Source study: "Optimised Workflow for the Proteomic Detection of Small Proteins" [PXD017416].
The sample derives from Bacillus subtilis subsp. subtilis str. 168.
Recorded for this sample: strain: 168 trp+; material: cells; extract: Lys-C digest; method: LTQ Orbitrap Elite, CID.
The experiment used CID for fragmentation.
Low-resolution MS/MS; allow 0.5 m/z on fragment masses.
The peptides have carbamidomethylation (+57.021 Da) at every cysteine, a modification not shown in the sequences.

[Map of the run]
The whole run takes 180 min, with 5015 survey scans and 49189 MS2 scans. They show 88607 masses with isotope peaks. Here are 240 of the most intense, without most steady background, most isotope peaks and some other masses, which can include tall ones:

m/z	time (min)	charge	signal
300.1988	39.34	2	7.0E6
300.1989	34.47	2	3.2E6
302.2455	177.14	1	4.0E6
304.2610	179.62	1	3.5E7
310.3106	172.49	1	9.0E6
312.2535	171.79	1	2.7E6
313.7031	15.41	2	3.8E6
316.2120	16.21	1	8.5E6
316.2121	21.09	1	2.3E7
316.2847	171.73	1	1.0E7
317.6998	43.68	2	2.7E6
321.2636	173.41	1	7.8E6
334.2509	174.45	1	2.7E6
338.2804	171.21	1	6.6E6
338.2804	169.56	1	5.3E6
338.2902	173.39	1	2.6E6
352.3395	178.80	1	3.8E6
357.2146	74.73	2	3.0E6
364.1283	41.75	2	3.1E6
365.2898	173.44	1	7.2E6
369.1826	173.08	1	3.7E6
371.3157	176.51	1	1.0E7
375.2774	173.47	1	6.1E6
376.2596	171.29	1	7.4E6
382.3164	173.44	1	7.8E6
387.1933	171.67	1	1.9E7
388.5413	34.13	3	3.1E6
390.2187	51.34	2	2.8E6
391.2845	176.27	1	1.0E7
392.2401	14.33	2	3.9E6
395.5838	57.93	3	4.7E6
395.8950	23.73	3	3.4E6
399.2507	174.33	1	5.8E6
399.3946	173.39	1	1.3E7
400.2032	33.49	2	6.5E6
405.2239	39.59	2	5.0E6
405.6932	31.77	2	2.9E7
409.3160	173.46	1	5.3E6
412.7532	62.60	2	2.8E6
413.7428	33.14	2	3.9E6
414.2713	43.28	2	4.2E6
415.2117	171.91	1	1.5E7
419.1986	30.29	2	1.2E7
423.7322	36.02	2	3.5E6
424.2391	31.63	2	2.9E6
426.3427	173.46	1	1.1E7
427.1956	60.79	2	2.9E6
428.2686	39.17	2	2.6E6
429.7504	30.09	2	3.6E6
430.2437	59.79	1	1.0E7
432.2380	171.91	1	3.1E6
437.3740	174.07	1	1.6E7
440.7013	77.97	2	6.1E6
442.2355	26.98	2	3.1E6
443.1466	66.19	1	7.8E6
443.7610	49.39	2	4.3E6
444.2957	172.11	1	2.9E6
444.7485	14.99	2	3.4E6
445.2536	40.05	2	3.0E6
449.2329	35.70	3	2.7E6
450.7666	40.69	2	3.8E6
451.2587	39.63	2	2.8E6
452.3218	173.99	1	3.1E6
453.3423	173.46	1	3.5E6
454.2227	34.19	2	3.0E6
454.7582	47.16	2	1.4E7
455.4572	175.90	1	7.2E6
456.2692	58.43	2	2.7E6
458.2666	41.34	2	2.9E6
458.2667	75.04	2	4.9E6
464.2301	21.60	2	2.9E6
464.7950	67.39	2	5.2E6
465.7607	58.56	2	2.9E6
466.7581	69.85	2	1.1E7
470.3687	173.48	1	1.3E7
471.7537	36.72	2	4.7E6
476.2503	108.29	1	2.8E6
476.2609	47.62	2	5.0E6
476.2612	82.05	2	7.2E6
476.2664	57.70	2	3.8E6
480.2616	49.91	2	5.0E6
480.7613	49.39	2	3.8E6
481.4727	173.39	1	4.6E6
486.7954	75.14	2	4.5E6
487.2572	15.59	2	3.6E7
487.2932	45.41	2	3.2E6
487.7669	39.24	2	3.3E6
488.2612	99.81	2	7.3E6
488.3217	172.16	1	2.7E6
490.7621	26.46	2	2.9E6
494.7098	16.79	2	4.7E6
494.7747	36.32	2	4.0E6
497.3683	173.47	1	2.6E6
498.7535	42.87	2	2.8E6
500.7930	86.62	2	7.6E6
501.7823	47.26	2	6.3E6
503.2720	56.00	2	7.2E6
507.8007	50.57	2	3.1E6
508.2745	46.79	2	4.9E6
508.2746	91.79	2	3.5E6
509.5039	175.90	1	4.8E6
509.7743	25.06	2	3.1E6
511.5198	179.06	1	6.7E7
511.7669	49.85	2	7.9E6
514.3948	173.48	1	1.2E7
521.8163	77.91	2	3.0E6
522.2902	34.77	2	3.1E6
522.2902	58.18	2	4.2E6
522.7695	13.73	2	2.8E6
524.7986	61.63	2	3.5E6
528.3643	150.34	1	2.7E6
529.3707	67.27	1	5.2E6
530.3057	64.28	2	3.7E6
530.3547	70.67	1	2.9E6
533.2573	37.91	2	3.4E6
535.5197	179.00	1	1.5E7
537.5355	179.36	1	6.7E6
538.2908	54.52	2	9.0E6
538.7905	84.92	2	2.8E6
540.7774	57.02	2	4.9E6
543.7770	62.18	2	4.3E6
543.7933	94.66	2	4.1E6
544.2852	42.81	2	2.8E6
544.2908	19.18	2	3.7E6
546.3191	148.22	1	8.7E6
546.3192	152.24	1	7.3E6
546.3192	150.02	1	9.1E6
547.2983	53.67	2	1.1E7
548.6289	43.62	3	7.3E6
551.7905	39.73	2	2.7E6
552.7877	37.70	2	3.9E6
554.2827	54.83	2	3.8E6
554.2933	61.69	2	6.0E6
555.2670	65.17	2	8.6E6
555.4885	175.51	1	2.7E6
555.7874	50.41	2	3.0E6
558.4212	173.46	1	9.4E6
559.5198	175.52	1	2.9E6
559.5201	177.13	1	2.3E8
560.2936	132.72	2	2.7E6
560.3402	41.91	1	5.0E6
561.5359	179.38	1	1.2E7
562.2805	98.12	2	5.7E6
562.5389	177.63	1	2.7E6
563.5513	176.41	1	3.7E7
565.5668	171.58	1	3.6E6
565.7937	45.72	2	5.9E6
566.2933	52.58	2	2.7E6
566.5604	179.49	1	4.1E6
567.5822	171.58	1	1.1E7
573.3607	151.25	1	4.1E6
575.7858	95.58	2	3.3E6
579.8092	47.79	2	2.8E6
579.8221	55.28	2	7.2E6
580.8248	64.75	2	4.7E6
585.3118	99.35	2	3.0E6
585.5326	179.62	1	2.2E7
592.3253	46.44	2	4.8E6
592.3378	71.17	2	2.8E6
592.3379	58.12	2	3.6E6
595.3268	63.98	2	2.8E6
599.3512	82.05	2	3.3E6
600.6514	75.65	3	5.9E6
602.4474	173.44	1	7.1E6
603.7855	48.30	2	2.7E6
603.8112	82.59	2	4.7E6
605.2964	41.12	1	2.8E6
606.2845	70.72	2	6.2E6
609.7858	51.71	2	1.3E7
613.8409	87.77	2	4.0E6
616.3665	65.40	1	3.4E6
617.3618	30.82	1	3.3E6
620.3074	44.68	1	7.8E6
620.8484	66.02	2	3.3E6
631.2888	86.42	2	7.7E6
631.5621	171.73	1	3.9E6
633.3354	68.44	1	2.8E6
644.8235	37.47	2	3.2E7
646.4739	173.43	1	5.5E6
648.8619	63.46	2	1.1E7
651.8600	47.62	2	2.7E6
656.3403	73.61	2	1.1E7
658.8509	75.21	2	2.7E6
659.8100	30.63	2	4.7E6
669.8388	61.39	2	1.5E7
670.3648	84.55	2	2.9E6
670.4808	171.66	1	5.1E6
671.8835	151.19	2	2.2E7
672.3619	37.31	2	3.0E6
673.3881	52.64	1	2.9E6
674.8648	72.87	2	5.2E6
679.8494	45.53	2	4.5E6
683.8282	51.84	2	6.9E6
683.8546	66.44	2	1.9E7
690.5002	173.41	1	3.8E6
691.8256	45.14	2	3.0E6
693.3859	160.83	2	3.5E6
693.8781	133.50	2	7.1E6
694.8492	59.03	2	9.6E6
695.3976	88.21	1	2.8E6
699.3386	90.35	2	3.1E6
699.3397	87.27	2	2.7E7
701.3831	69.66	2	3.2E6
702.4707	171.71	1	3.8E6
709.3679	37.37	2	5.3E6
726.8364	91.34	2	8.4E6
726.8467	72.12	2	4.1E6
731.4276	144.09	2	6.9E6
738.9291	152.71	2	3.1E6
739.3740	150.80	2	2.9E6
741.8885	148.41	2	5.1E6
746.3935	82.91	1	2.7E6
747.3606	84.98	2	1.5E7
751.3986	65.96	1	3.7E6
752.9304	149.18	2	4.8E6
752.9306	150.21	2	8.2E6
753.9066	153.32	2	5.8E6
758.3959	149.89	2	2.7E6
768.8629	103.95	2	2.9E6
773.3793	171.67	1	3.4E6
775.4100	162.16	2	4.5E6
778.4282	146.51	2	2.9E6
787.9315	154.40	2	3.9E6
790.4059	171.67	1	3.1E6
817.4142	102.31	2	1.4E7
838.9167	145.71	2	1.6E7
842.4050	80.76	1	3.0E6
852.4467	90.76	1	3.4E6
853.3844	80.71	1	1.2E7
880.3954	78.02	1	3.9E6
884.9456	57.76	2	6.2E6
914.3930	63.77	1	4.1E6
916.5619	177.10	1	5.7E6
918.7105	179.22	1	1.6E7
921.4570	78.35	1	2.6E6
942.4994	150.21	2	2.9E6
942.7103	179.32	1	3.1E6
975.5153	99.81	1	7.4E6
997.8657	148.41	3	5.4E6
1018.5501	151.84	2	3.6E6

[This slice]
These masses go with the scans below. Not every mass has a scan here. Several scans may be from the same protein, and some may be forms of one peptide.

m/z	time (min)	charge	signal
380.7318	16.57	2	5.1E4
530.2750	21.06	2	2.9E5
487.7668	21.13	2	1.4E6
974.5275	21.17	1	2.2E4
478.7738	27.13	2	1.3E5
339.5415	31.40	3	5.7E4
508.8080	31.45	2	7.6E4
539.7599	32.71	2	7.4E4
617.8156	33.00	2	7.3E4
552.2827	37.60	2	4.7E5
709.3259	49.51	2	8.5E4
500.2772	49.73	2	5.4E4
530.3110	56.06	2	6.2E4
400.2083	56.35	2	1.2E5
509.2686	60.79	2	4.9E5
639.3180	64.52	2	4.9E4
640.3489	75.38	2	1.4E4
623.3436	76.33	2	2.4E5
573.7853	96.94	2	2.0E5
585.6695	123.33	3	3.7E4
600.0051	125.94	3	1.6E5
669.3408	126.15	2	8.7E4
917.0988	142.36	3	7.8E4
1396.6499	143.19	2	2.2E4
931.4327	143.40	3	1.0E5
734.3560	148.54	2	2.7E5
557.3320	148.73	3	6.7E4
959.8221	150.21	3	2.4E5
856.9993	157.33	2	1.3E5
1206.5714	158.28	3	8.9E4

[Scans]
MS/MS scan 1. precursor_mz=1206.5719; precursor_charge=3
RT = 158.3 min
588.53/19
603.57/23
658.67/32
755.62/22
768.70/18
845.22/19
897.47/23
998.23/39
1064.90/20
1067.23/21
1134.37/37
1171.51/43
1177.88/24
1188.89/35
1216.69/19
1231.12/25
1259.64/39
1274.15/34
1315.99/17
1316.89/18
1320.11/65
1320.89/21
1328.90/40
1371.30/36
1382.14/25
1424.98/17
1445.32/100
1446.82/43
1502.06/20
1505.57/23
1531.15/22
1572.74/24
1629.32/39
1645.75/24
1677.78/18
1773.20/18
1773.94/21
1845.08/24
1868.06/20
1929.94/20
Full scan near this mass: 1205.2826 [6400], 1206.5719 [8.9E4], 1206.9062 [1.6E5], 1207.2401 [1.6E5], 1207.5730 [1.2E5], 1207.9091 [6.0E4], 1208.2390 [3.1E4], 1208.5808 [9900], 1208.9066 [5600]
Peak labels: 603.57 b(5) | 658.67 y(6) | 1315.99 b(11) | 1446.82 y(13) | 1773.20 b(15)
Rank 1: [Carbamyl]-MSDLLQDVNQQLDQTANTLESTDQDIANQIRG - 0.35
From: Protein YukE (yukE, C0SP85), if the peptide is right

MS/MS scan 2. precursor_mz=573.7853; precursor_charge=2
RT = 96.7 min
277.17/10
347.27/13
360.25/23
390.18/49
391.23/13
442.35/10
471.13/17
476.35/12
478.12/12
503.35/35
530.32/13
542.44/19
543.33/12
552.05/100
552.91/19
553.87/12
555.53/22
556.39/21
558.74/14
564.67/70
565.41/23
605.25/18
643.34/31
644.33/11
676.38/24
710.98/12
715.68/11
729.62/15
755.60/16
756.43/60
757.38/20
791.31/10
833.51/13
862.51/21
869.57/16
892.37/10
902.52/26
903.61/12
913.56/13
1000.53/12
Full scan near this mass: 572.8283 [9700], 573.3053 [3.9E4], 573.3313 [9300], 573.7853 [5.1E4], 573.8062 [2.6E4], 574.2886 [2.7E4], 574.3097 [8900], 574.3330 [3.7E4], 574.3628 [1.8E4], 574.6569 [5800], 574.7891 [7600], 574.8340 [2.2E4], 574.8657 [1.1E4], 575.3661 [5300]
Peak labels: 347.27 y(3) | 471.13 b(4) | 476.35 y(4) | 542.44 b(5) | 564.67 p-H2O²⁺ | 605.25 y(5) | 676.38 y(6) | 862.51 y(8) | 913.56 b(8) | 1000.53 b(9)
Rank 1: [Carbamyl]-LQDAAEELSK - 0.90
From: Lichenan-specific phosphotransferase enzyme IIA component (licA, P46319)

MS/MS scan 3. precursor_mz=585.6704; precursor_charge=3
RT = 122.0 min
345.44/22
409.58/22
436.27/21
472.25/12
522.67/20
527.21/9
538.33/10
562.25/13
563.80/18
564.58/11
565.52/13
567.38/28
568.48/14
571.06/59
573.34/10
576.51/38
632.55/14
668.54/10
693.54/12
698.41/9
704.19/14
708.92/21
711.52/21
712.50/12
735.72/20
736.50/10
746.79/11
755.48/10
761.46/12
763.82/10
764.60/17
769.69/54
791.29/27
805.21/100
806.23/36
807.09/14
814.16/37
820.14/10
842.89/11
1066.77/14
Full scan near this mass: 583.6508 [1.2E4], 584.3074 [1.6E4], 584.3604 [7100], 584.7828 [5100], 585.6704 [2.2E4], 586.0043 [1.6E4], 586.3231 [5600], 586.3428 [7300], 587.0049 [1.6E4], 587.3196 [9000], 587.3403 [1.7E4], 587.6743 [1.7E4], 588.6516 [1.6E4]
Peak labels: 345.44 y(6)²⁺ | 562.25 y(15)³⁺ | 573.34 y(10)²⁺ | 576.51 y(5) | 668.54 b(12)²⁺ | 693.54 b(7)-H2O | 704.19 b(13)²⁺ | 711.52 b(7) | 712.50 b(7) iso1 | 769.69 b(14)²⁺ | 805.21 b(15)²⁺ | 814.16 y(14)²⁺ | 842.89 y(15)²⁺ | 1066.77 b(10)
Rank 1: AGLIRVTPEELRAMAK - 0.99
From: Protein YukE (yukE, C0SP85)

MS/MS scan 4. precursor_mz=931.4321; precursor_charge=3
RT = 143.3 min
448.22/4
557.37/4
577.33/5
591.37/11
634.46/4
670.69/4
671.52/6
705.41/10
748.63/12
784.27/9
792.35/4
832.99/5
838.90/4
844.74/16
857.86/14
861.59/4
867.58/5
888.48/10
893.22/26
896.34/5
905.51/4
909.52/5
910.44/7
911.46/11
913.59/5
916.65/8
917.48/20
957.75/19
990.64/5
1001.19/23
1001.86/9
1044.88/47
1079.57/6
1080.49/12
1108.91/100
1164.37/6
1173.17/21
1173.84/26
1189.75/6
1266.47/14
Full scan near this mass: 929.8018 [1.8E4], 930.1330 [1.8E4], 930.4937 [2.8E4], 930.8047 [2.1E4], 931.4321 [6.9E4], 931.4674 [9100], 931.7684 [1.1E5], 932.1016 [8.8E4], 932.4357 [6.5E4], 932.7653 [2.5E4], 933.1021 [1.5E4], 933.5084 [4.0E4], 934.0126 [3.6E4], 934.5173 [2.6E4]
Peak labels: 448.22 b(3) | 577.33 b(4) | 591.37 y(5) | 634.46 b(5) | 705.41 b(6) | 748.63 y(12)²⁺ | 784.27 y(13)²⁺ | 792.35 b(7) | 844.74 y(22)³⁺ | 857.86 y(14)²⁺ | 888.48 y(23)³⁺ | 893.22 y(15)²⁺ | 957.75 y(16)²⁺ | 1001.19 y(17)²⁺ | 1044.88 y(18)²⁺ | 1079.57 b(10) | 1080.49 y(19)²⁺ | 1108.91 y(20)²⁺ | 1164.37 y(21)-H2O²⁺ | 1173.17 y(21)²⁺ | 1266.47 y(22)²⁺
Rank 1: [Carbamyl]-SMWEGASSEAFADQYEQLKPSFIK - 0.90
From: Protein YukE (yukE, C0SP85)

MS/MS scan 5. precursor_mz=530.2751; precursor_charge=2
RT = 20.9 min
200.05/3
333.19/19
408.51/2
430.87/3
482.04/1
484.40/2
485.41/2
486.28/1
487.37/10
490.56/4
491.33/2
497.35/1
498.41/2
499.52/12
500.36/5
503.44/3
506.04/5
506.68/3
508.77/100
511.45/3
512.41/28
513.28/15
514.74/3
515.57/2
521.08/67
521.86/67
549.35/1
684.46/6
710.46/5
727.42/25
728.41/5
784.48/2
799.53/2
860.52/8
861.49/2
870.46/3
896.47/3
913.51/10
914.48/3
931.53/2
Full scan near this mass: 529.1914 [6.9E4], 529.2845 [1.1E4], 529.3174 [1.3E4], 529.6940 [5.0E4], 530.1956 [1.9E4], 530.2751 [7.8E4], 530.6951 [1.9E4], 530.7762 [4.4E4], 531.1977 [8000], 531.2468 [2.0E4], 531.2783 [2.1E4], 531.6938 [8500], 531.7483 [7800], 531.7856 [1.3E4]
Peak labels: 200.05 b(1) | 333.19 y(3) | 430.87 y(8)²⁺ | 511.45 b(4) | 521.08 p-H2O²⁺ | 710.46 b(6)-NH3 | 727.42 b(6) | 728.41 b(6) iso1 | 784.48 b(7) | 860.52 y(8) | 861.49 y(8) iso1 | 896.47 b(8)-NH3 | 913.51 b(8) | 914.48 b(8) iso1
Rank 1: [Carbamyl]-RPLTTDGEK - 0.80
From: Uncharacterized protein YusI (yusI, O32175), if the peptide is right

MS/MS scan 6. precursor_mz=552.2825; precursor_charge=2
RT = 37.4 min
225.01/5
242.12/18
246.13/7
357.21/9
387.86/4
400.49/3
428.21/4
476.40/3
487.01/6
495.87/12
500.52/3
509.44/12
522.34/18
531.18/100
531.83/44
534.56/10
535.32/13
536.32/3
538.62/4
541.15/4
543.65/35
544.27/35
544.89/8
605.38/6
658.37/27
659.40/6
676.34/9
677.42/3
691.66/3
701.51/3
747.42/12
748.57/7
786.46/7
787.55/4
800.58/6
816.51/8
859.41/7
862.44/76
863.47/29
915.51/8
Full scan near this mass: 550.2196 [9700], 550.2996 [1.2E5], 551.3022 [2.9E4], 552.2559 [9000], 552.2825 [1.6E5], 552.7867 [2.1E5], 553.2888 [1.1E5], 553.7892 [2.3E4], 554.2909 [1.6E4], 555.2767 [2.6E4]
Relative to scan 2, this peptide measures about 43.01 Da lighter. Recurring here: that scan's y(4), y(5), y(6) and y(8). Shifted by that mass: scan 2's b(4) to 428.21.
Peak labels: 225.01 b(2)-NH3 | 242.12 b(2) | 357.21 b(3) | 428.21 b(4) | 476.40 y(4) | 495.87 y(9)²⁺ | 543.65 p-H2O²⁺ | 544.27 p-NH3²⁺ | 605.38 y(5) | 658.37 y(6)-H2O | 676.34 y(6) | 677.42 y(6) iso1 | 747.42 y(7) | 748.57 y(7) iso1 | 862.44 y(8) | 863.47 y(8) iso1
Rank 1: LQDAAEELSK - 0.99
From: Lichenan-specific phosphotransferase enzyme IIA component (licA, P46319)

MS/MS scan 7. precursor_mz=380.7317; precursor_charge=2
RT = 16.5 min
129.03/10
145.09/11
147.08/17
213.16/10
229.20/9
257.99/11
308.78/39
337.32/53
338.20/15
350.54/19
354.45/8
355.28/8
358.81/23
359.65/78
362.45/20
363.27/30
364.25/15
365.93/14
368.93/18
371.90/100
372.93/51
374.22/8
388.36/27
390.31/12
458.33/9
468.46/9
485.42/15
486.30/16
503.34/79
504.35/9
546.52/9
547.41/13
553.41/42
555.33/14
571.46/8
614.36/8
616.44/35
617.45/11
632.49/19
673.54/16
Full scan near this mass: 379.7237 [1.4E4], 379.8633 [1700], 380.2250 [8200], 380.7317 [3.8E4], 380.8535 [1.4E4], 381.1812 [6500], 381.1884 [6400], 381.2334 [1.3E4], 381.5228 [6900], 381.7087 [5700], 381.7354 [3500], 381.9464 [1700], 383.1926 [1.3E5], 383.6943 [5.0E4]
Peak labels: 145.09 b(2) | 147.08 y(1) | 308.78 y(5)²⁺ | 337.32 y(6)²⁺ | 355.28 b(4)-H2O | 371.90 p-H2O²⁺ | 388.36 y(3) | 458.33 a(5) | 486.30 b(5) | 503.34 y(4) | 504.35 y(4) iso1 | 614.36 b(6) | 616.44 y(5) | 617.45 y(5) iso1 | 673.54 y(6)
Rank 1: SGLDLKK - 0.99
From: Uncharacterized protein YusI (yusI, O32175)

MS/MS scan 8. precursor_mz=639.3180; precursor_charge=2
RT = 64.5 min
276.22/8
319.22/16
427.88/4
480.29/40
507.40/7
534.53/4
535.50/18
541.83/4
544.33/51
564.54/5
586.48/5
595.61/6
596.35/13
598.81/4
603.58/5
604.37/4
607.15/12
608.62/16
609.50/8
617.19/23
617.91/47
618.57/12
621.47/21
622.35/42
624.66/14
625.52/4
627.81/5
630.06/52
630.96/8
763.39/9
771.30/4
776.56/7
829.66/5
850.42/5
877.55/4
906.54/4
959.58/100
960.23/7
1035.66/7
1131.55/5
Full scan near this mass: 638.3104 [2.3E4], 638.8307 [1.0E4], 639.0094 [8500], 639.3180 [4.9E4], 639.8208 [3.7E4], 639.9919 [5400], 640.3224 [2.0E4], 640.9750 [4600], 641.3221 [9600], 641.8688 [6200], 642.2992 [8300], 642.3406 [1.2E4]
Peak labels: 319.22 b(2) | 480.29 y(8)²⁺ | 507.40 y(4) | 535.50 y(9)-H2O²⁺ | 544.33 y(9)²⁺ | 630.06 p-H2O²⁺ | 763.39 y(6) | 771.30 b(6) | 959.58 y(8) | 1131.55 b(9)
Rank 1: [Carbamyl]-FQPVQQCTVK - 0.85
From: Dihydroneopterin aldolase (folB, P28823)

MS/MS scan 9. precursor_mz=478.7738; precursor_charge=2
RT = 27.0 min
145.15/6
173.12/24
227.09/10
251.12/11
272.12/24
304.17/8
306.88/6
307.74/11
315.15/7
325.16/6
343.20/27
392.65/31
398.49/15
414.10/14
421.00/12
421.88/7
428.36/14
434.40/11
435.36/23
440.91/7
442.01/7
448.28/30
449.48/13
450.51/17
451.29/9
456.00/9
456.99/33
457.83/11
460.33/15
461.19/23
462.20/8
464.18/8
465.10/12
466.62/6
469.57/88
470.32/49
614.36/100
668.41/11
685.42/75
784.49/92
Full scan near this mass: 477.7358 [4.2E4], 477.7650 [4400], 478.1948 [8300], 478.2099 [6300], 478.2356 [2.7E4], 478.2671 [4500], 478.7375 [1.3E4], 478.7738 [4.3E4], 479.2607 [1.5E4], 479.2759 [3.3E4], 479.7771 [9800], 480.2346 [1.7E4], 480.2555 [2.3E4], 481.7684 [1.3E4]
Peak labels: 145.15 a(2) | 173.12 b(2) | 272.12 b(3) | 307.74 y(5)²⁺ | 315.15 a(4) | 325.16 b(4)-H2O | 343.20 b(4) | 392.65 y(7)²⁺ | 428.36 y(8)²⁺ | 469.57 p-H2O²⁺ | 614.36 y(5) | 668.41 y(6)-NH3 | 685.42 y(6) | 784.49 y(7)
Rank 1: TAVAPEQIK - 0.95
From: Septum site-determining protein MinD (minD, Q01464)

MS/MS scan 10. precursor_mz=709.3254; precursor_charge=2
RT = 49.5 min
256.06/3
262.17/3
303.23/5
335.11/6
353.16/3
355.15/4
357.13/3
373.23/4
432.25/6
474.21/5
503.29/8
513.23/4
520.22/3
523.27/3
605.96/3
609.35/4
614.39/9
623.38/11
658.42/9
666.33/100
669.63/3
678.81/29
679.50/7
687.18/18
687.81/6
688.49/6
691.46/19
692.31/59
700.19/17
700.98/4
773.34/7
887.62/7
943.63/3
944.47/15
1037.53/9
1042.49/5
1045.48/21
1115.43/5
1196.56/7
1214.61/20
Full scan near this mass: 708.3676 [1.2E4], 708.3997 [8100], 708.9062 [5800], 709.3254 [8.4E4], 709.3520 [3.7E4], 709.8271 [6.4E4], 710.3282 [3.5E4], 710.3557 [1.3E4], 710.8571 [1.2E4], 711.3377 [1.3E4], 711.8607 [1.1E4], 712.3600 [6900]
Peak labels: 256.06 b(2)-H2O | 303.23 y(3) | 355.15 b(3)-H2O | 373.23 b(3) | 432.25 y(4) | 474.21 b(4) | 503.29 a(5) | 513.23 b(5)-H2O | 523.27 y(10)²⁺ | 614.39 y(12)-H2O²⁺ | 623.38 y(12)²⁺ | 658.42 y(6) | 700.19 p-H2O²⁺ | 773.34 y(7) | 944.47 y(9) | 1045.48 y(10) | 1115.43 b(10) | 1196.56 b(11)-H2O | 1214.61 b(11)
Rank 1: [Carbamyl]-ETVTGNDPEEVGK - 0.85
From: Porphobilinogen deaminase (hemC, P16616)

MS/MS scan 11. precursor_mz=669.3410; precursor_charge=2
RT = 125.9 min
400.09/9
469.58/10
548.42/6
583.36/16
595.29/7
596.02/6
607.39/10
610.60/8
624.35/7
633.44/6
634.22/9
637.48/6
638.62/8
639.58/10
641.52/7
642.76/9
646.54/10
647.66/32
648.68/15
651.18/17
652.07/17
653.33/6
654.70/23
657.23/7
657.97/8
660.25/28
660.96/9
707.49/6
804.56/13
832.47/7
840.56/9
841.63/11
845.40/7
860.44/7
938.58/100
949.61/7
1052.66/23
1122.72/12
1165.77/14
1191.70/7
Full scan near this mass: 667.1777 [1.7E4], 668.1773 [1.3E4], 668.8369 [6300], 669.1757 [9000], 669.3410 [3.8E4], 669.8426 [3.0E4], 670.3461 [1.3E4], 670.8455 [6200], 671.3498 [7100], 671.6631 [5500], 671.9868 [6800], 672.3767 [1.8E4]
Peak labels: 400.09 b(3) | 583.36 y(10)²⁺ | 607.39 y(5) | 660.25 p-H2O²⁺ | 841.63 y(7) | 938.58 y(8) | 949.61 b(8) | 1052.66 y(9) | 1165.77 y(10) | 1191.70 b(10)
Rank 1: [Carbamyl]-EINPSFAFEIK - 0.85
From: Porphobilinogen deaminase (hemC, P16616)

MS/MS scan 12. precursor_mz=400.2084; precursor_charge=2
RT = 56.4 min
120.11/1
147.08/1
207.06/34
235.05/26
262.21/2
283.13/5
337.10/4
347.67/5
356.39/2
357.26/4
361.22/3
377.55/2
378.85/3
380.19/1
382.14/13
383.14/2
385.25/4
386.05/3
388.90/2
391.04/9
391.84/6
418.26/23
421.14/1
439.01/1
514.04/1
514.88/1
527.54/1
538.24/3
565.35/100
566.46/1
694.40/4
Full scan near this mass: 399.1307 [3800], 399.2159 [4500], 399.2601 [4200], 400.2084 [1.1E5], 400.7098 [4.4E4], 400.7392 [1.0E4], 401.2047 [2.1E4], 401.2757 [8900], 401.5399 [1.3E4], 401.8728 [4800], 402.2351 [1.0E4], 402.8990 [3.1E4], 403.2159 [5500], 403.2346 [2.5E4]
Peak labels: 120.11 imm F | 207.06 a(2) | 235.05 b(2) | 262.21 y(2) | 283.13 y(5)²⁺ | 361.22 y(3) | 382.14 b(3) | 383.14 b(3) iso1 | 391.04 p-H2O²⁺ | 418.26 y(4) | 538.24 b(5) | 565.35 y(5) | 566.46 y(5) iso1
Rank 1: SFFGVRS - 0.99
From: Septum site-determining protein MinD (minD, Q01464)

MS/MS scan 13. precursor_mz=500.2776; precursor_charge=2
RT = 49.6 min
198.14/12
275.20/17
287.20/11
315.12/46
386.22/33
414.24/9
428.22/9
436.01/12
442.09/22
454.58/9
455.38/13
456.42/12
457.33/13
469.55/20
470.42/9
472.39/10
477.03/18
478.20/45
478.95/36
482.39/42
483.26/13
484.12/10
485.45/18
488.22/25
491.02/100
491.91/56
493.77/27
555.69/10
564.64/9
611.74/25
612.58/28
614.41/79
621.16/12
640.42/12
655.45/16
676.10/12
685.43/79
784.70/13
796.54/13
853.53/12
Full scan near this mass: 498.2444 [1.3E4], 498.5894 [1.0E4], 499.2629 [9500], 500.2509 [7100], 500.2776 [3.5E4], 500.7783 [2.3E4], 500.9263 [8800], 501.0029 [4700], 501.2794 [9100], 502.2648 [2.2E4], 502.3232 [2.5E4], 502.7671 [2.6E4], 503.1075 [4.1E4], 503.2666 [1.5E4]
Against scan 9, this peptide measures about 43.01 Da heavier. Shared peaks include scan 9's y(5) and y(6). Shifted by that mass: scan 9's b(3) to 315.12, b(4) to 386.22.
Peak labels: 198.14 b(2)-H2O | 287.20 a(3) | 315.12 b(3) | 386.22 b(4) | 491.02 p-H2O²⁺ | 614.41 y(5) | 685.43 y(6) | 853.53 b(8)
Rank 1: [Carbamyl]-TAVAPEQIK - 0.90
From: Septum site-determining protein MinD (minD, Q01464)

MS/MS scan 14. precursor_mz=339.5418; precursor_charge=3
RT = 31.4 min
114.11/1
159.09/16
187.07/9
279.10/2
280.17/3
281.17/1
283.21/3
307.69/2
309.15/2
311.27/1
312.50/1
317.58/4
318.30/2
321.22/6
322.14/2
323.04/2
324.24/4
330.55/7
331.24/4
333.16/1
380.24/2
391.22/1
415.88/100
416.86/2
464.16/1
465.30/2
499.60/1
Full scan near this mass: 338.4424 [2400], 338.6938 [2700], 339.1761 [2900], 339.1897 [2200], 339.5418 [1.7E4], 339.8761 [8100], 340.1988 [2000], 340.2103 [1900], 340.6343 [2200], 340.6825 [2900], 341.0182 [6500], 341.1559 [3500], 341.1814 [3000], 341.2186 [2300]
Peak labels: 159.09 a(2) | 187.07 b(2) | 380.24 y(6)²⁺ | 415.88 y(7)²⁺
Rank 1: SVAIEITRK - 0.90
From: Dihydroneopterin aldolase (folB, P28823)

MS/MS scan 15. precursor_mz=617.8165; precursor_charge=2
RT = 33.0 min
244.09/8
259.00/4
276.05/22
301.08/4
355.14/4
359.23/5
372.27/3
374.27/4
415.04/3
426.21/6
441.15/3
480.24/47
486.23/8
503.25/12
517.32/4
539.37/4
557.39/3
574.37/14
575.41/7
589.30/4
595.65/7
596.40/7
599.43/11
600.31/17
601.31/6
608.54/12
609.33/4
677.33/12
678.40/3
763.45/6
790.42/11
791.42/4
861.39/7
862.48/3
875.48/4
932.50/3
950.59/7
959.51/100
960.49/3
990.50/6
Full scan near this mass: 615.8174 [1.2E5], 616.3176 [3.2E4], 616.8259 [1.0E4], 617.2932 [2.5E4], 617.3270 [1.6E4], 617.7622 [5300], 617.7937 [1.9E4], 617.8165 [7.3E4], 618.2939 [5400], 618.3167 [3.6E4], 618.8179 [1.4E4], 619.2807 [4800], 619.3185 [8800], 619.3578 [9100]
Compared with scan 8, the neutral mass is about 43.00 Da lighter. The peaks in common include that scan's y(6), y(8) and y(8)²⁺. Shifted by that mass: scan 8's b(2) to 276.05.
Peak labels: 259.00 b(2)-NH3 | 276.05 b(2) | 355.14 b(3)-H2O | 480.24 y(8)²⁺ | 600.31 b(5) | 601.31 b(5) iso1 | 608.54 p-H2O²⁺ | 763.45 y(6) | 959.51 y(8) | 960.49 y(8) iso1
Rank 1: FQPVQQCTVK - 0.90
From: Dihydroneopterin aldolase (folB, P28823)

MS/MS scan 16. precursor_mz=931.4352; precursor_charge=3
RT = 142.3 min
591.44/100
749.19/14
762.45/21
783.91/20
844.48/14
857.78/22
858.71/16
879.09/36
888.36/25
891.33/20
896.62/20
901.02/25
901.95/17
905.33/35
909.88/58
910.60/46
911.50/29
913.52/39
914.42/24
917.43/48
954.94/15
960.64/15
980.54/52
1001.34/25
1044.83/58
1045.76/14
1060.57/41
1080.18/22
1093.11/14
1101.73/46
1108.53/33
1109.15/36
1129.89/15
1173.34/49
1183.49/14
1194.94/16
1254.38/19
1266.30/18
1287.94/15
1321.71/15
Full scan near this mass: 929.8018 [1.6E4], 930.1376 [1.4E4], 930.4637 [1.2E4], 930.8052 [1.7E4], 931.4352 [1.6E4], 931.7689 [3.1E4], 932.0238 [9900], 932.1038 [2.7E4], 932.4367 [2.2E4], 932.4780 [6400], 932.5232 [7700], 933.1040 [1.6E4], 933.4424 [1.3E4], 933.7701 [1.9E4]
Peak labels: 591.44 y(5) | 783.91 y(13)²⁺ | 857.78 y(14)²⁺ | 879.09 b(8) | 888.36 y(23)³⁺ | 960.64 y(8) | 1001.34 y(17)²⁺ | 1044.83 y(18)²⁺ | 1080.18 y(19)²⁺ | 1101.73 b(19)²⁺ | 1108.53 y(20)²⁺ | 1173.34 y(21)²⁺ | 1266.30 y(22)²⁺
Rank 1: [Carbamyl]-SMWEGASSEAFADQYEQLKPSFIK - 0.35
From: Protein YukE (yukE, C0SP85), if the peptide is right

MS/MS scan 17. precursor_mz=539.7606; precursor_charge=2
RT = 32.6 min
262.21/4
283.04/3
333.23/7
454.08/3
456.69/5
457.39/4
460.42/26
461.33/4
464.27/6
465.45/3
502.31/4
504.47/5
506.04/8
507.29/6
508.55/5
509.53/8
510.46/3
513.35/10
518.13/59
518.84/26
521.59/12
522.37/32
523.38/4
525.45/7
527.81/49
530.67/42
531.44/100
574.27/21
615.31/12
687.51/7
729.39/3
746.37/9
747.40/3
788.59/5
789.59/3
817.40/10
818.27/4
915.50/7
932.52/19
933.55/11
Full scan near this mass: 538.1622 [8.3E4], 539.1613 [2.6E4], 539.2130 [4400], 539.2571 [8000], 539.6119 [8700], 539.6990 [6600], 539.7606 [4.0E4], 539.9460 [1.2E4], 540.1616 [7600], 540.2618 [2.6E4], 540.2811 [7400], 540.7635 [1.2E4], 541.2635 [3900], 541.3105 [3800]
Peak labels: 262.21 y(2) | 333.23 y(3) | 464.27 y(4) | 502.31 b(4) | 530.67 p-H2O²⁺ | 615.31 b(5) | 729.39 b(6)-NH3 | 746.37 b(6) | 747.40 b(6) iso1 | 817.40 b(7) | 818.27 b(7) iso1 | 915.50 b(8)-NH3 | 932.52 b(8) | 933.55 b(8) iso1
Rank 1: [Carbamyl]-RCAALMADK - 0.50
From: Porphobilinogen deaminase (hemC, P16616), if the peptide is right

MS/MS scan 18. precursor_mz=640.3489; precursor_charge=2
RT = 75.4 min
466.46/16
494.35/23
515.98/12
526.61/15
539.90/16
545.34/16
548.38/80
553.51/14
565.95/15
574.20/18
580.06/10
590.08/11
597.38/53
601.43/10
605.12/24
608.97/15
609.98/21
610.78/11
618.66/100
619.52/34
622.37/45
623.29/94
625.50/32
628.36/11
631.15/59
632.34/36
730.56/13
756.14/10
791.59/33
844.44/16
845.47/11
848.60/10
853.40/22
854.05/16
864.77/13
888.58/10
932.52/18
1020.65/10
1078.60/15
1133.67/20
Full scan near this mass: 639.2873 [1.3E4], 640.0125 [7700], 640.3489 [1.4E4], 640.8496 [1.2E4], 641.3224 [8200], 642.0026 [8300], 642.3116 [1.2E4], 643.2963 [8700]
Peak labels: 545.34 y(5) | 548.38 y(9)²⁺ | 605.12 y(10)²⁺ | 631.15 p-H2O²⁺ | 888.58 b(8)-NH3 | 932.52 y(8) | 1020.65 b(9) | 1078.60 y(9)-NH3 | 1133.67 b(10)
Rank 1: ALYEK[Carbamyl]SGLDLK - 0.85
From: Uncharacterized protein YusI (yusI, O32175)

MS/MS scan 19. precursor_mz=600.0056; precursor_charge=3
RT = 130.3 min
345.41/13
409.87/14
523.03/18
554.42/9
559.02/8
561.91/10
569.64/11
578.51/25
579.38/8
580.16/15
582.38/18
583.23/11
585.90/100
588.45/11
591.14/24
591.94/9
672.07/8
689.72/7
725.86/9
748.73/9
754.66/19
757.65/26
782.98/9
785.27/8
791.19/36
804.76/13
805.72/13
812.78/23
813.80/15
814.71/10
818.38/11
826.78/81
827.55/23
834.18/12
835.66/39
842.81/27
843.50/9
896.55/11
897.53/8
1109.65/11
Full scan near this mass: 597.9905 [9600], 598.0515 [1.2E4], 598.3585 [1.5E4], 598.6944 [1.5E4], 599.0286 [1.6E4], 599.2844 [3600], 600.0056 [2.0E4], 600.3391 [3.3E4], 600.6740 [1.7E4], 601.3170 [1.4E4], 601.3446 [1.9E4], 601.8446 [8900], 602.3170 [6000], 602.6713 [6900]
Relative to scan 3, the neutral mass is about 43.01 Da heavier. Recurring here: that scan's y(6)²⁺ and y(15)²⁺. Moved by the same mass, divided by the ion's charge: scan 3's b(10) to 1109.65, b(12)²⁺ to 689.72, b(13)²⁺ to 725.86, b(14)²⁺ to 791.19, b(15)²⁺ to 826.78.
Peak labels: 345.41 y(6)²⁺ | 409.87 y(7)²⁺ or y(11)-H2O³⁺ | 523.03 y(9)²⁺ | 554.42 b(5) | 689.72 b(12)²⁺ | 725.86 b(13)²⁺ | 757.65 y(13)²⁺ | 791.19 b(14)²⁺ | 818.38 y(7) | 826.78 b(15)²⁺ | 842.81 y(15)²⁺ | 1109.65 b(10)
Rank 1: [Carbamyl]-AGLIRVTPEELRAMAK - 0.85
From: Protein YukE (yukE, C0SP85)

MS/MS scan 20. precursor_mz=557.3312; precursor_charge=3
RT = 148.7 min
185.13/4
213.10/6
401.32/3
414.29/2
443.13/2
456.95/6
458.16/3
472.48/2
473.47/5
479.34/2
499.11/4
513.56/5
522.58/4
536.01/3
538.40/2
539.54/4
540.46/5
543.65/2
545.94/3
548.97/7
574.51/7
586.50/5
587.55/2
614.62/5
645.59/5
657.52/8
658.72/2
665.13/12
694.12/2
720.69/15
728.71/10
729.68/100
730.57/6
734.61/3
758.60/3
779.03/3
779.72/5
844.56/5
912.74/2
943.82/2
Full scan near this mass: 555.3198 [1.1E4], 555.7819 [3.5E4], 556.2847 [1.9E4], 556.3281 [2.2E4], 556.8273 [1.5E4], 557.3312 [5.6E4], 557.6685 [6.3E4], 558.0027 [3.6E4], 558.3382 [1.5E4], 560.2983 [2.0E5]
Peak labels: 456.95 b(8)²⁺ | 522.58 y(10)²⁺ | 538.40 b(5)-H2O | 574.51 y(6) | 614.62 y(12)²⁺ | 645.59 y(7) | 665.13 y(13)²⁺ | 720.69 y(14)-H2O²⁺ | 728.71 a(7) | 729.68 y(14)²⁺ | 758.60 y(8) | 779.03 y(15)²⁺ | 912.74 b(8)
Rank 1: LVETLAERIAGTVLGK - 0.99
From: Dihydroneopterin aldolase (folB, P28823)

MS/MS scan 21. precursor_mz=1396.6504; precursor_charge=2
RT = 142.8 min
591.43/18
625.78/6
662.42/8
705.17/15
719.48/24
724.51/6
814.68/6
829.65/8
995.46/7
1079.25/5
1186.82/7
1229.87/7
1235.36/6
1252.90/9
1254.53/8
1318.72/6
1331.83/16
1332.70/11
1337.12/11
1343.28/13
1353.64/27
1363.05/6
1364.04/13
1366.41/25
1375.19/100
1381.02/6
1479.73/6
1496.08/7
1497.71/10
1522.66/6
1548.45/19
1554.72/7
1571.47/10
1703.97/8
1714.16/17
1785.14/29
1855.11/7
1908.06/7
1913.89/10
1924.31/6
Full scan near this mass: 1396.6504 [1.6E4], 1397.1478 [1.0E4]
Peak labels: 591.43 y(5) | 705.17 b(6) | 719.48 y(6) | 814.68 y(7)-H2O | 1252.90 y(10) | 1331.83 y(23)²⁺ | 1363.05 y(11)-H2O | 1364.04 y(11)-NH3 | 1381.02 y(11) | 1496.08 y(12) | 1522.66 b(14)-H2O | 1703.97 b(15) | 1714.16 y(14) | 1785.14 y(15) | 1913.89 y(16)
Rank 1: [Carbamyl]-SMWEGASSEAFADQYEQLKPSFIK - 0.35
From: Protein YukE (yukE, C0SP85), if the peptide is right

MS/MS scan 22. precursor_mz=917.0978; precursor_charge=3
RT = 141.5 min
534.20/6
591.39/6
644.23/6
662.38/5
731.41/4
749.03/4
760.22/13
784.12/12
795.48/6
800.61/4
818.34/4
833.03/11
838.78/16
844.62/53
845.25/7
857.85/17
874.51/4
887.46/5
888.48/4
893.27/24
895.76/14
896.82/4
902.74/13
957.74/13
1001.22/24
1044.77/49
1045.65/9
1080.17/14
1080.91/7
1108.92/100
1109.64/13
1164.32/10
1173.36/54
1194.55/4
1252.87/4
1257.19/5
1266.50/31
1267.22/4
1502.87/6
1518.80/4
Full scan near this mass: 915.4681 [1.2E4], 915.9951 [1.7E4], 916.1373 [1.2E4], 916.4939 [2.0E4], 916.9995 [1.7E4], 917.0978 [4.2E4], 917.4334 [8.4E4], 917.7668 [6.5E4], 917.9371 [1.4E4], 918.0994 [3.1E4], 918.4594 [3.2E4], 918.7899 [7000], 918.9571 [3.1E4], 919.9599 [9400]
Relative to scan 4, this peptide measures about 43.00 Da lighter. The peaks in common include that scan's y(15)²⁺, y(16)²⁺, y(17)²⁺, y(18)²⁺, y(20)²⁺, y(21)²⁺, y(22)²⁺ and y(22)³⁺. Shifted by that mass: scan 4's b(4) to 534.20, b(6) to 662.38.
Peak labels: 534.20 b(4) | 644.23 b(6)-H2O | 662.38 b(6) | 731.41 b(7)-H2O | 784.12 y(13)²⁺ | 818.34 b(8)-H2O | 838.78 y(22)-H2O³⁺ or y(22)-NH3³⁺ | 844.62 y(22)³⁺ | 857.85 y(14)²⁺ | 893.27 y(15)²⁺ | 895.76 b(16)²⁺ | 957.74 y(16)²⁺ | 1001.22 y(17)²⁺ | 1044.77 y(18)²⁺ | 1080.17 b(19)²⁺ or y(19)²⁺ | 1108.92 y(20)²⁺ | 1164.32 y(21)-H2O²⁺ | 1173.36 y(21)²⁺ | 1252.87 y(10) | 1257.19 y(22)-H2O²⁺ | 1266.50 y(22)²⁺
Rank 1: SMWEGASSEAFADQYEQLKPSFIK - 0.99
From: Protein YukE (yukE, C0SP85)

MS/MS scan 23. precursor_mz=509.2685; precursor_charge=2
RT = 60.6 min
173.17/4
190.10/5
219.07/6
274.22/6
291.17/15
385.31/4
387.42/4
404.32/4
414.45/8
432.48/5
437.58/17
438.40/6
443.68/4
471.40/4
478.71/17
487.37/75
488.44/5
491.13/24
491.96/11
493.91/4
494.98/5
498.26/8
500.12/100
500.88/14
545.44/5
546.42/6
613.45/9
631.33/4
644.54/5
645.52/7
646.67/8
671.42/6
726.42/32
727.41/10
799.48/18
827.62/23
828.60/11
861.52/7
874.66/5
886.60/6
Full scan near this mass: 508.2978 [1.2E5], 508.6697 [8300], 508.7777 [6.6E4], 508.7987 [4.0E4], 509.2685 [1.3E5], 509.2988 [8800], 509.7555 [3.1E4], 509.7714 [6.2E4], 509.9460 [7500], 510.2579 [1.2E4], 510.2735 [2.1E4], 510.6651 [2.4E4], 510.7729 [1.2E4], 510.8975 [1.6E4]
Peak labels: 219.07 y(2) | 498.26 b(4)-NH3 | 500.12 p-H2O²⁺ | 613.45 y(6)-H2O | 631.33 y(6) | 671.42 b(5) | 799.48 b(7) | 861.52 y(8) | 886.60 b(8)
Rank 1: [Carbamyl]-ITEQRGASI - 0.90
From: Lichenan-specific phosphotransferase enzyme IIA component (licA, P46319)

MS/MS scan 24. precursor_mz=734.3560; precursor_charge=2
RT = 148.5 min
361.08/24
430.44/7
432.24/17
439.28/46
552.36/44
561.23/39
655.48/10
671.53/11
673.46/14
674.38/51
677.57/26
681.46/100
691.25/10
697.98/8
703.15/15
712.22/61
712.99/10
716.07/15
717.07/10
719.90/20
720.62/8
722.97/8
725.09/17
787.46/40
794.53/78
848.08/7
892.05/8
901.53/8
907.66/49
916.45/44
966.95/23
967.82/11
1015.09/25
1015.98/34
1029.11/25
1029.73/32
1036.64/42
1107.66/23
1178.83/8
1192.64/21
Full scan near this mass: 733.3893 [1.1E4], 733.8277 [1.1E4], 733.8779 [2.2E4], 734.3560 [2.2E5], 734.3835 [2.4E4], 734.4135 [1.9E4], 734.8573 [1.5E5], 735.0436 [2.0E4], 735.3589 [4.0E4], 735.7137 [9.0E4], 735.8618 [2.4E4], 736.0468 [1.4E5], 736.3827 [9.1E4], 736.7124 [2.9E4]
Peak labels: 361.08 b(3) | 432.24 b(4) | 439.28 y(3) | 552.36 y(4) | 561.23 b(5) | 655.48 y(11)²⁺ | 674.38 b(6) | 681.46 y(5) | 787.46 b(7) | 794.53 y(6) | 907.66 y(7) | 916.45 b(8) | 1036.64 y(8) | 1107.66 y(9) | 1178.83 y(10) | 1192.64 b(10)
Rank 1: [Carbamyl]-DMAAEIIELYEK - 0.90
From: Lichenan-specific phosphotransferase enzyme IIA component (licA, P46319)

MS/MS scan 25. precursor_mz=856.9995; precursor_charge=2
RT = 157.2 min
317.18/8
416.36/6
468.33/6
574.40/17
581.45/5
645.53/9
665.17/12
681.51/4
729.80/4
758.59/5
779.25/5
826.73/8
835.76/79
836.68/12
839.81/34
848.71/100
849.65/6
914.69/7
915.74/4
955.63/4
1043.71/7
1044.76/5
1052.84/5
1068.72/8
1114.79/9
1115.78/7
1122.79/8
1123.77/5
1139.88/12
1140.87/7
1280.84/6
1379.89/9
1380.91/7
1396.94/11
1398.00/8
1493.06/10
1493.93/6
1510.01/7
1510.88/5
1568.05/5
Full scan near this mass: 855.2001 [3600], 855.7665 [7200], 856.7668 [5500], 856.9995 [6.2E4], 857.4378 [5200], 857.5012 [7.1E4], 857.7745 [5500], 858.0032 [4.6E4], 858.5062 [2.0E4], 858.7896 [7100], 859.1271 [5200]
Compared with scan 20, the neutral mass is about 43.01 Da heavier. Shared peaks include scan 20's y(6), y(7), y(8), y(13)²⁺, y(14)²⁺ and y(15)²⁺. Moved by the same mass: that scan's b(8) to 955.63.
Peak labels: 317.18 y(3) | 416.36 y(4) | 468.33 b(4)-H2O | 574.40 y(6) | 581.45 b(5)-H2O | 645.53 y(7) | 665.17 y(13)²⁺ | 729.80 y(14)²⁺ | 758.59 y(8) | 779.25 y(15)²⁺ | 914.69 y(9) | 915.74 y(9) iso1 | 955.63 b(8) | 1043.71 y(10) | 1044.76 y(10) iso1 | 1068.72 b(9) | 1114.79 y(11) | 1115.78 y(11) iso1 | 1122.79 b(10)-NH3 | 1123.77 b(10)-NH3 iso1 | 1139.88 b(10) | 1140.87 b(10) iso1 | 1280.84 b(12)-NH3 | 1379.89 b(13)-NH3 | 1380.91 b(13)-NH3 iso1 | 1396.94 b(13) | 1398.00 b(13) iso1 | 1493.06 b(14)-NH3 | 1493.93 b(14)-NH3 iso1 | 1510.01 b(14) | 1510.88 b(14) iso1
Rank 1: [Carbamyl]-LVETLAERIAGTVLGK - 0.90
From: Dihydroneopterin aldolase (folB, P28823)

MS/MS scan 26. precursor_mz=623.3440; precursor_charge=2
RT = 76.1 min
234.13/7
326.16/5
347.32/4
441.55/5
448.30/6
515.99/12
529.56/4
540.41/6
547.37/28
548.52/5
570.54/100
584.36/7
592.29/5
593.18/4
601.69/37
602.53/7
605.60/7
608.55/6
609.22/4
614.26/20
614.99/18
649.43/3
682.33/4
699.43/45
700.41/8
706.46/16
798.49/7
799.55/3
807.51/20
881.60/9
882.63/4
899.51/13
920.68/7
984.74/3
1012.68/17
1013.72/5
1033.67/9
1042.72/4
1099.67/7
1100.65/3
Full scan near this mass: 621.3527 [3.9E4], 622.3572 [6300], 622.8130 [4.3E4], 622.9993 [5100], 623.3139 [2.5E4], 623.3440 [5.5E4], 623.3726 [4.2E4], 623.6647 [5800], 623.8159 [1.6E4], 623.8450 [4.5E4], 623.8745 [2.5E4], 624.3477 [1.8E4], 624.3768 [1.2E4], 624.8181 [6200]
Peak labels: 234.13 y(2) | 347.32 y(3) | 448.30 y(4) | 515.99 y(9)²⁺ | 547.37 y(5) | 548.52 y(5) iso1 | 584.36 b(5) | 614.26 p-H2O²⁺ | 682.33 b(6)-NH3 | 699.43 b(6) | 700.41 b(6) iso1 | 798.49 b(7) | 799.55 b(7) iso1 | 881.60 b(8)-H2O | 882.63 b(8)-H2O iso1 | 899.51 b(8) | 1012.68 b(9) or y(9)-H2O | 1099.67 b(10) | 1100.65 b(10) iso1
Rank 1: [Carbamyl]-GDRIVDVTLSK - 0.75
From: Porphobilinogen deaminase (hemC, P16616), if the peptide is right

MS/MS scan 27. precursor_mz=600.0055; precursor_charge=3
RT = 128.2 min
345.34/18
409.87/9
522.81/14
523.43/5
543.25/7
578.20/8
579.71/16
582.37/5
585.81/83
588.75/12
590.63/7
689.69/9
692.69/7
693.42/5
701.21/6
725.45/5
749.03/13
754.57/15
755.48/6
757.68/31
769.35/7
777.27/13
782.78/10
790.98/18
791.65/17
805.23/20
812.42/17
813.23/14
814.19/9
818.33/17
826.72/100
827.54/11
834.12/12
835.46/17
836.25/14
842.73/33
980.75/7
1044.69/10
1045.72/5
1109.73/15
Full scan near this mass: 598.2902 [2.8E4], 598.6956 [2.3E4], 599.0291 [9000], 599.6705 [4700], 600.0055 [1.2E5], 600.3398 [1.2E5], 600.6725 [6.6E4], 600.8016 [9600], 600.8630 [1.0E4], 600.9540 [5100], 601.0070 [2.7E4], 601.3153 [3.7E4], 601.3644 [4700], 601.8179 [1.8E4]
The same precursor as scan 19, but 2 min earlier. The peaks in common include scan 19's b(10), b(13)²⁺, b(14)²⁺, b(15)²⁺, y(6)²⁺, y(9)²⁺, y(13)²⁺ and y(15)²⁺.
Peak labels: 345.34 y(6)²⁺ | 409.87 y(7)²⁺ or y(11)-H2O³⁺ | 522.81 y(9)²⁺ | 543.25 y(14)³⁺ | 701.21 y(12)²⁺ | 725.45 b(13)²⁺ | 754.57 b(7) | 755.48 b(7) iso1 | 757.68 y(13)²⁺ | 790.98 b(14)²⁺ | 805.23 y(14)-H2O²⁺ | 826.72 b(15)²⁺ | 842.73 y(15)²⁺ | 980.75 b(9) | 1044.69 y(9) | 1045.72 y(9) iso1 | 1109.73 b(10)
Rank 1: [Carbamyl]-AGLIRVTPEELRAMAK - 0.85
From: Protein YukE (yukE, C0SP85)

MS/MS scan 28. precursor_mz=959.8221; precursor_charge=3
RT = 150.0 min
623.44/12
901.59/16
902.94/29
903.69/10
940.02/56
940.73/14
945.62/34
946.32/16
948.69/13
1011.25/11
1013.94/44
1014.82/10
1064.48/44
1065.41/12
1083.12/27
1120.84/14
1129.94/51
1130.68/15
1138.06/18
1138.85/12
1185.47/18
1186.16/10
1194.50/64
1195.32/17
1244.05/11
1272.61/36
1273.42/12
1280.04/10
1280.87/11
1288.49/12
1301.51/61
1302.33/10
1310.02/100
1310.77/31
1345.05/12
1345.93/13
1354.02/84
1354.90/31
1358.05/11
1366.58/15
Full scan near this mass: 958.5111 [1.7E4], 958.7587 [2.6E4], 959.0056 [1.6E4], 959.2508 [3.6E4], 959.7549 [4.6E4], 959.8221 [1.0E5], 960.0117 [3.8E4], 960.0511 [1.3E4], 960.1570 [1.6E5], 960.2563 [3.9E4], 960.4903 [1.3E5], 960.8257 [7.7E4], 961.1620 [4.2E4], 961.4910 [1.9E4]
Peak labels: 623.44 y(10)²⁺ | 902.94 y(23)³⁺ | 946.32 b(8)-H2O | 948.69 y(16)-H2O²⁺ | 1120.84 y(19)-H2O²⁺ | 1129.94 y(19)²⁺ | 1194.50 y(20)²⁺ | 1272.61 y(22)²⁺ or b(11)-H2O | 1310.02 b(22)²⁺ | 1354.02 y(23)²⁺ | 1366.58 b(23)²⁺
Rank 1: [Carbamyl]-QYGVESQEVLNQVDRLNRMISDLK - 0.35
From: Protein YukE (yukE, C0SP85), if the peptide is right

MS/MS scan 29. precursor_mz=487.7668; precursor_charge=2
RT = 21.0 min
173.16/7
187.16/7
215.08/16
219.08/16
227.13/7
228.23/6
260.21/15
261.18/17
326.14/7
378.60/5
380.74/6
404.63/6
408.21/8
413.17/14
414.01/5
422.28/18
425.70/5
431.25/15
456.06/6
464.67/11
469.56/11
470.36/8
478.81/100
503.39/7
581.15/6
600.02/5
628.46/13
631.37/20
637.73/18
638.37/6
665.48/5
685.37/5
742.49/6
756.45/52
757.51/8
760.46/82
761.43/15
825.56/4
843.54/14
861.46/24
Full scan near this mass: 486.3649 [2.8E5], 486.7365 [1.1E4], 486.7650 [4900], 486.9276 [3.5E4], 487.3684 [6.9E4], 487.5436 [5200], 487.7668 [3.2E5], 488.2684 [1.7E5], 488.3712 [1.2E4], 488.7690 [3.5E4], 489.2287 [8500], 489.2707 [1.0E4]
Against scan 23, the neutral mass is about 43.00 Da lighter. Recurring here: that scan's y(2), y(6) and y(8). Moved by the same mass: that scan's b(5) to 628.46, b(7) to 756.45, b(8) to 843.54.
Peak labels: 187.16 a(2) | 215.08 b(2) | 219.08 y(2) | 326.14 b(3)-H2O | 380.74 y(7)²⁺ | 422.28 b(8)²⁺ or y(8)-H2O²⁺ | 431.25 y(8)²⁺ | 478.81 p-H2O²⁺ | 503.39 y(5) | 628.46 b(5) | 631.37 y(6) | 685.37 b(6) | 742.49 y(7)-H2O | 756.45 b(7) | 757.51 b(7) iso1 | 760.46 y(7) | 761.43 y(7) iso1 | 825.56 b(8)-H2O | 843.54 b(8) | 861.46 y(8)
Rank 1: ITEQRGASI - 0.99
From: Lichenan-specific phosphotransferase enzyme IIA component (licA, P46319)

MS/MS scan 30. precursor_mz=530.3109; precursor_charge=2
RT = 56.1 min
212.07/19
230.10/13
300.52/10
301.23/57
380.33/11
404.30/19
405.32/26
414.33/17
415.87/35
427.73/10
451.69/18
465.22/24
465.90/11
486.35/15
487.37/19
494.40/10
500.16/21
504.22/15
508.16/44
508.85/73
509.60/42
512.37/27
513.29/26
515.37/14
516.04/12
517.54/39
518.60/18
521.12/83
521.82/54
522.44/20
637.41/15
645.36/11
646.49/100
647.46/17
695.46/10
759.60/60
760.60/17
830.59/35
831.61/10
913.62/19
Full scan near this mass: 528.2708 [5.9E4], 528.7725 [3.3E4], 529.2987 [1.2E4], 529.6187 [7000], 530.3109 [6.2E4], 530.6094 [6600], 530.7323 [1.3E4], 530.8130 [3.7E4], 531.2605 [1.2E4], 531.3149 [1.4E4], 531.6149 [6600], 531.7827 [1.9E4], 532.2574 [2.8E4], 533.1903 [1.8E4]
Compared with scan 14, the neutral mass is about 43.00 Da heavier. Recurring here: scan 14's y(6)²⁺ and y(7)²⁺. Shifted by that mass: that scan's b(2) to 230.10.
Peak labels: 230.10 b(2) | 301.23 b(3) | 380.33 y(6)²⁺ | 404.30 y(3) | 414.33 b(4) | 415.87 y(7)²⁺ | 515.37 a(5) | 517.54 y(4) | 518.60 y(4) iso1 | 521.12 p-H2O²⁺ | 646.49 y(5) | 647.46 y(5) iso1 | 759.60 y(6) | 760.60 y(6) iso1 | 830.59 y(7) | 831.61 y(7) iso1 | 913.62 b(8)
Rank 1: [Carbamyl]-SVAIEITRK - 0.85
From: Dihydroneopterin aldolase (folB, P28823)

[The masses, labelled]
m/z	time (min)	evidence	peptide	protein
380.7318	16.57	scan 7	SGLDLKK	yusI
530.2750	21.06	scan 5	[Carbamyl]-RPLTTDGEK (uncertain)	yusI, if the peptide is right
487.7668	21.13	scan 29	ITEQRGASI	licA
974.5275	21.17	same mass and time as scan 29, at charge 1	ITEQRGASI	licA
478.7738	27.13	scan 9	TAVAPEQIK	minD
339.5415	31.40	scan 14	SVAIEITRK	folB
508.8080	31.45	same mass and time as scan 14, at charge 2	SVAIEITRK	folB
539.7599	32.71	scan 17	[Carbamyl]-RCAALMADK (uncertain)	hemC, if the peptide is right
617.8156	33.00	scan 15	FQPVQQCTVK	folB
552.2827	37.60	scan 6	LQDAAEELSK	licA
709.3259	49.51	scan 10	[Carbamyl]-ETVTGNDPEEVGK	hemC
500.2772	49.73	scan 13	[Carbamyl]-TAVAPEQIK	minD
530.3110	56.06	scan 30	[Carbamyl]-SVAIEITRK	folB
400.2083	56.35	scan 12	SFFGVRS	minD
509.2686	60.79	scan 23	[Carbamyl]-ITEQRGASI	licA
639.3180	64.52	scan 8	[Carbamyl]-FQPVQQCTVK	folB
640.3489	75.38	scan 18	ALYEK[Carbamyl]SGLDLK	yusI
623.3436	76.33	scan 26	[Carbamyl]-GDRIVDVTLSK (uncertain)	hemC, if the peptide is right
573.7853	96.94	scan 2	[Carbamyl]-LQDAAEELSK	licA
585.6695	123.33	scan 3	AGLIRVTPEELRAMAK	yukE
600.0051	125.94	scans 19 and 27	[Carbamyl]-AGLIRVTPEELRAMAK	yukE
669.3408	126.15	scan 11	[Carbamyl]-EINPSFAFEIK	hemC
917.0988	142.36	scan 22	SMWEGASSEAFADQYEQLKPSFIK	yukE
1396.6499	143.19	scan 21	[Carbamyl]-SMWEGASSEAFADQYEQLKPSFIK (only a guess)	yukE, if the peptide is right
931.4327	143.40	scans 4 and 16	[Carbamyl]-SMWEGASSEAFADQYEQLKPSFIK	yukE
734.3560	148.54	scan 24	[Carbamyl]-DMAAEIIELYEK	licA
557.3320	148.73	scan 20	LVETLAERIAGTVLGK	folB
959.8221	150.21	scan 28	[Carbamyl]-QYGVESQEVLNQVDRLNRMISDLK (only a guess)	yukE, if the peptide is right
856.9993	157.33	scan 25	[Carbamyl]-LVETLAERIAGTVLGK	folB
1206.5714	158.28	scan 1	[Carbamyl]-MSDLLQDVNQQLDQTANTLESTDQDIANQIRG (only a guess)	yukE, if the peptide is right

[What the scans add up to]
- Scans 2, 6, 23, 24 and 29: 3 peptides of Lichenan-specific phosphotransferase enzyme IIA component (licA, P46319). These scans cover residues 42-51 and 90-110 of its 110 residues.
- Scans 3, 4, 19, 22 and 27: 2 peptides of Protein YukE (yukE, C0SP85). These scans cover residues 2-17 and 42-65 of its 97 residues. Scans 1, 16, 21 and 28 may belong here too.
- Scans 7 and 18: 2 peptides of Uncharacterized protein YusI (yusI, O32175). These scans cover residues 45-56 of its 118 residues. Scan 5 may belong here too.
- Scans 8, 14, 15, 20, 25 and 30: 3 peptides of Dihydroneopterin aldolase (folB, P28823). These scans cover residues 71-96 and 110-118 of its 120 residues.
- Scans 9, 12 and 13: 2 peptides of Septum site-determining protein MinD (minD, Q01464). These scans cover residues 96-104 and 262-268 of its 268 residues.
- Scans 10 and 11: 2 peptides of Porphobilinogen deaminase (hemC, P16616). These scans cover residues 28-38 and 275-287 of its 314 residues. Scans 17 and 26 may belong here too.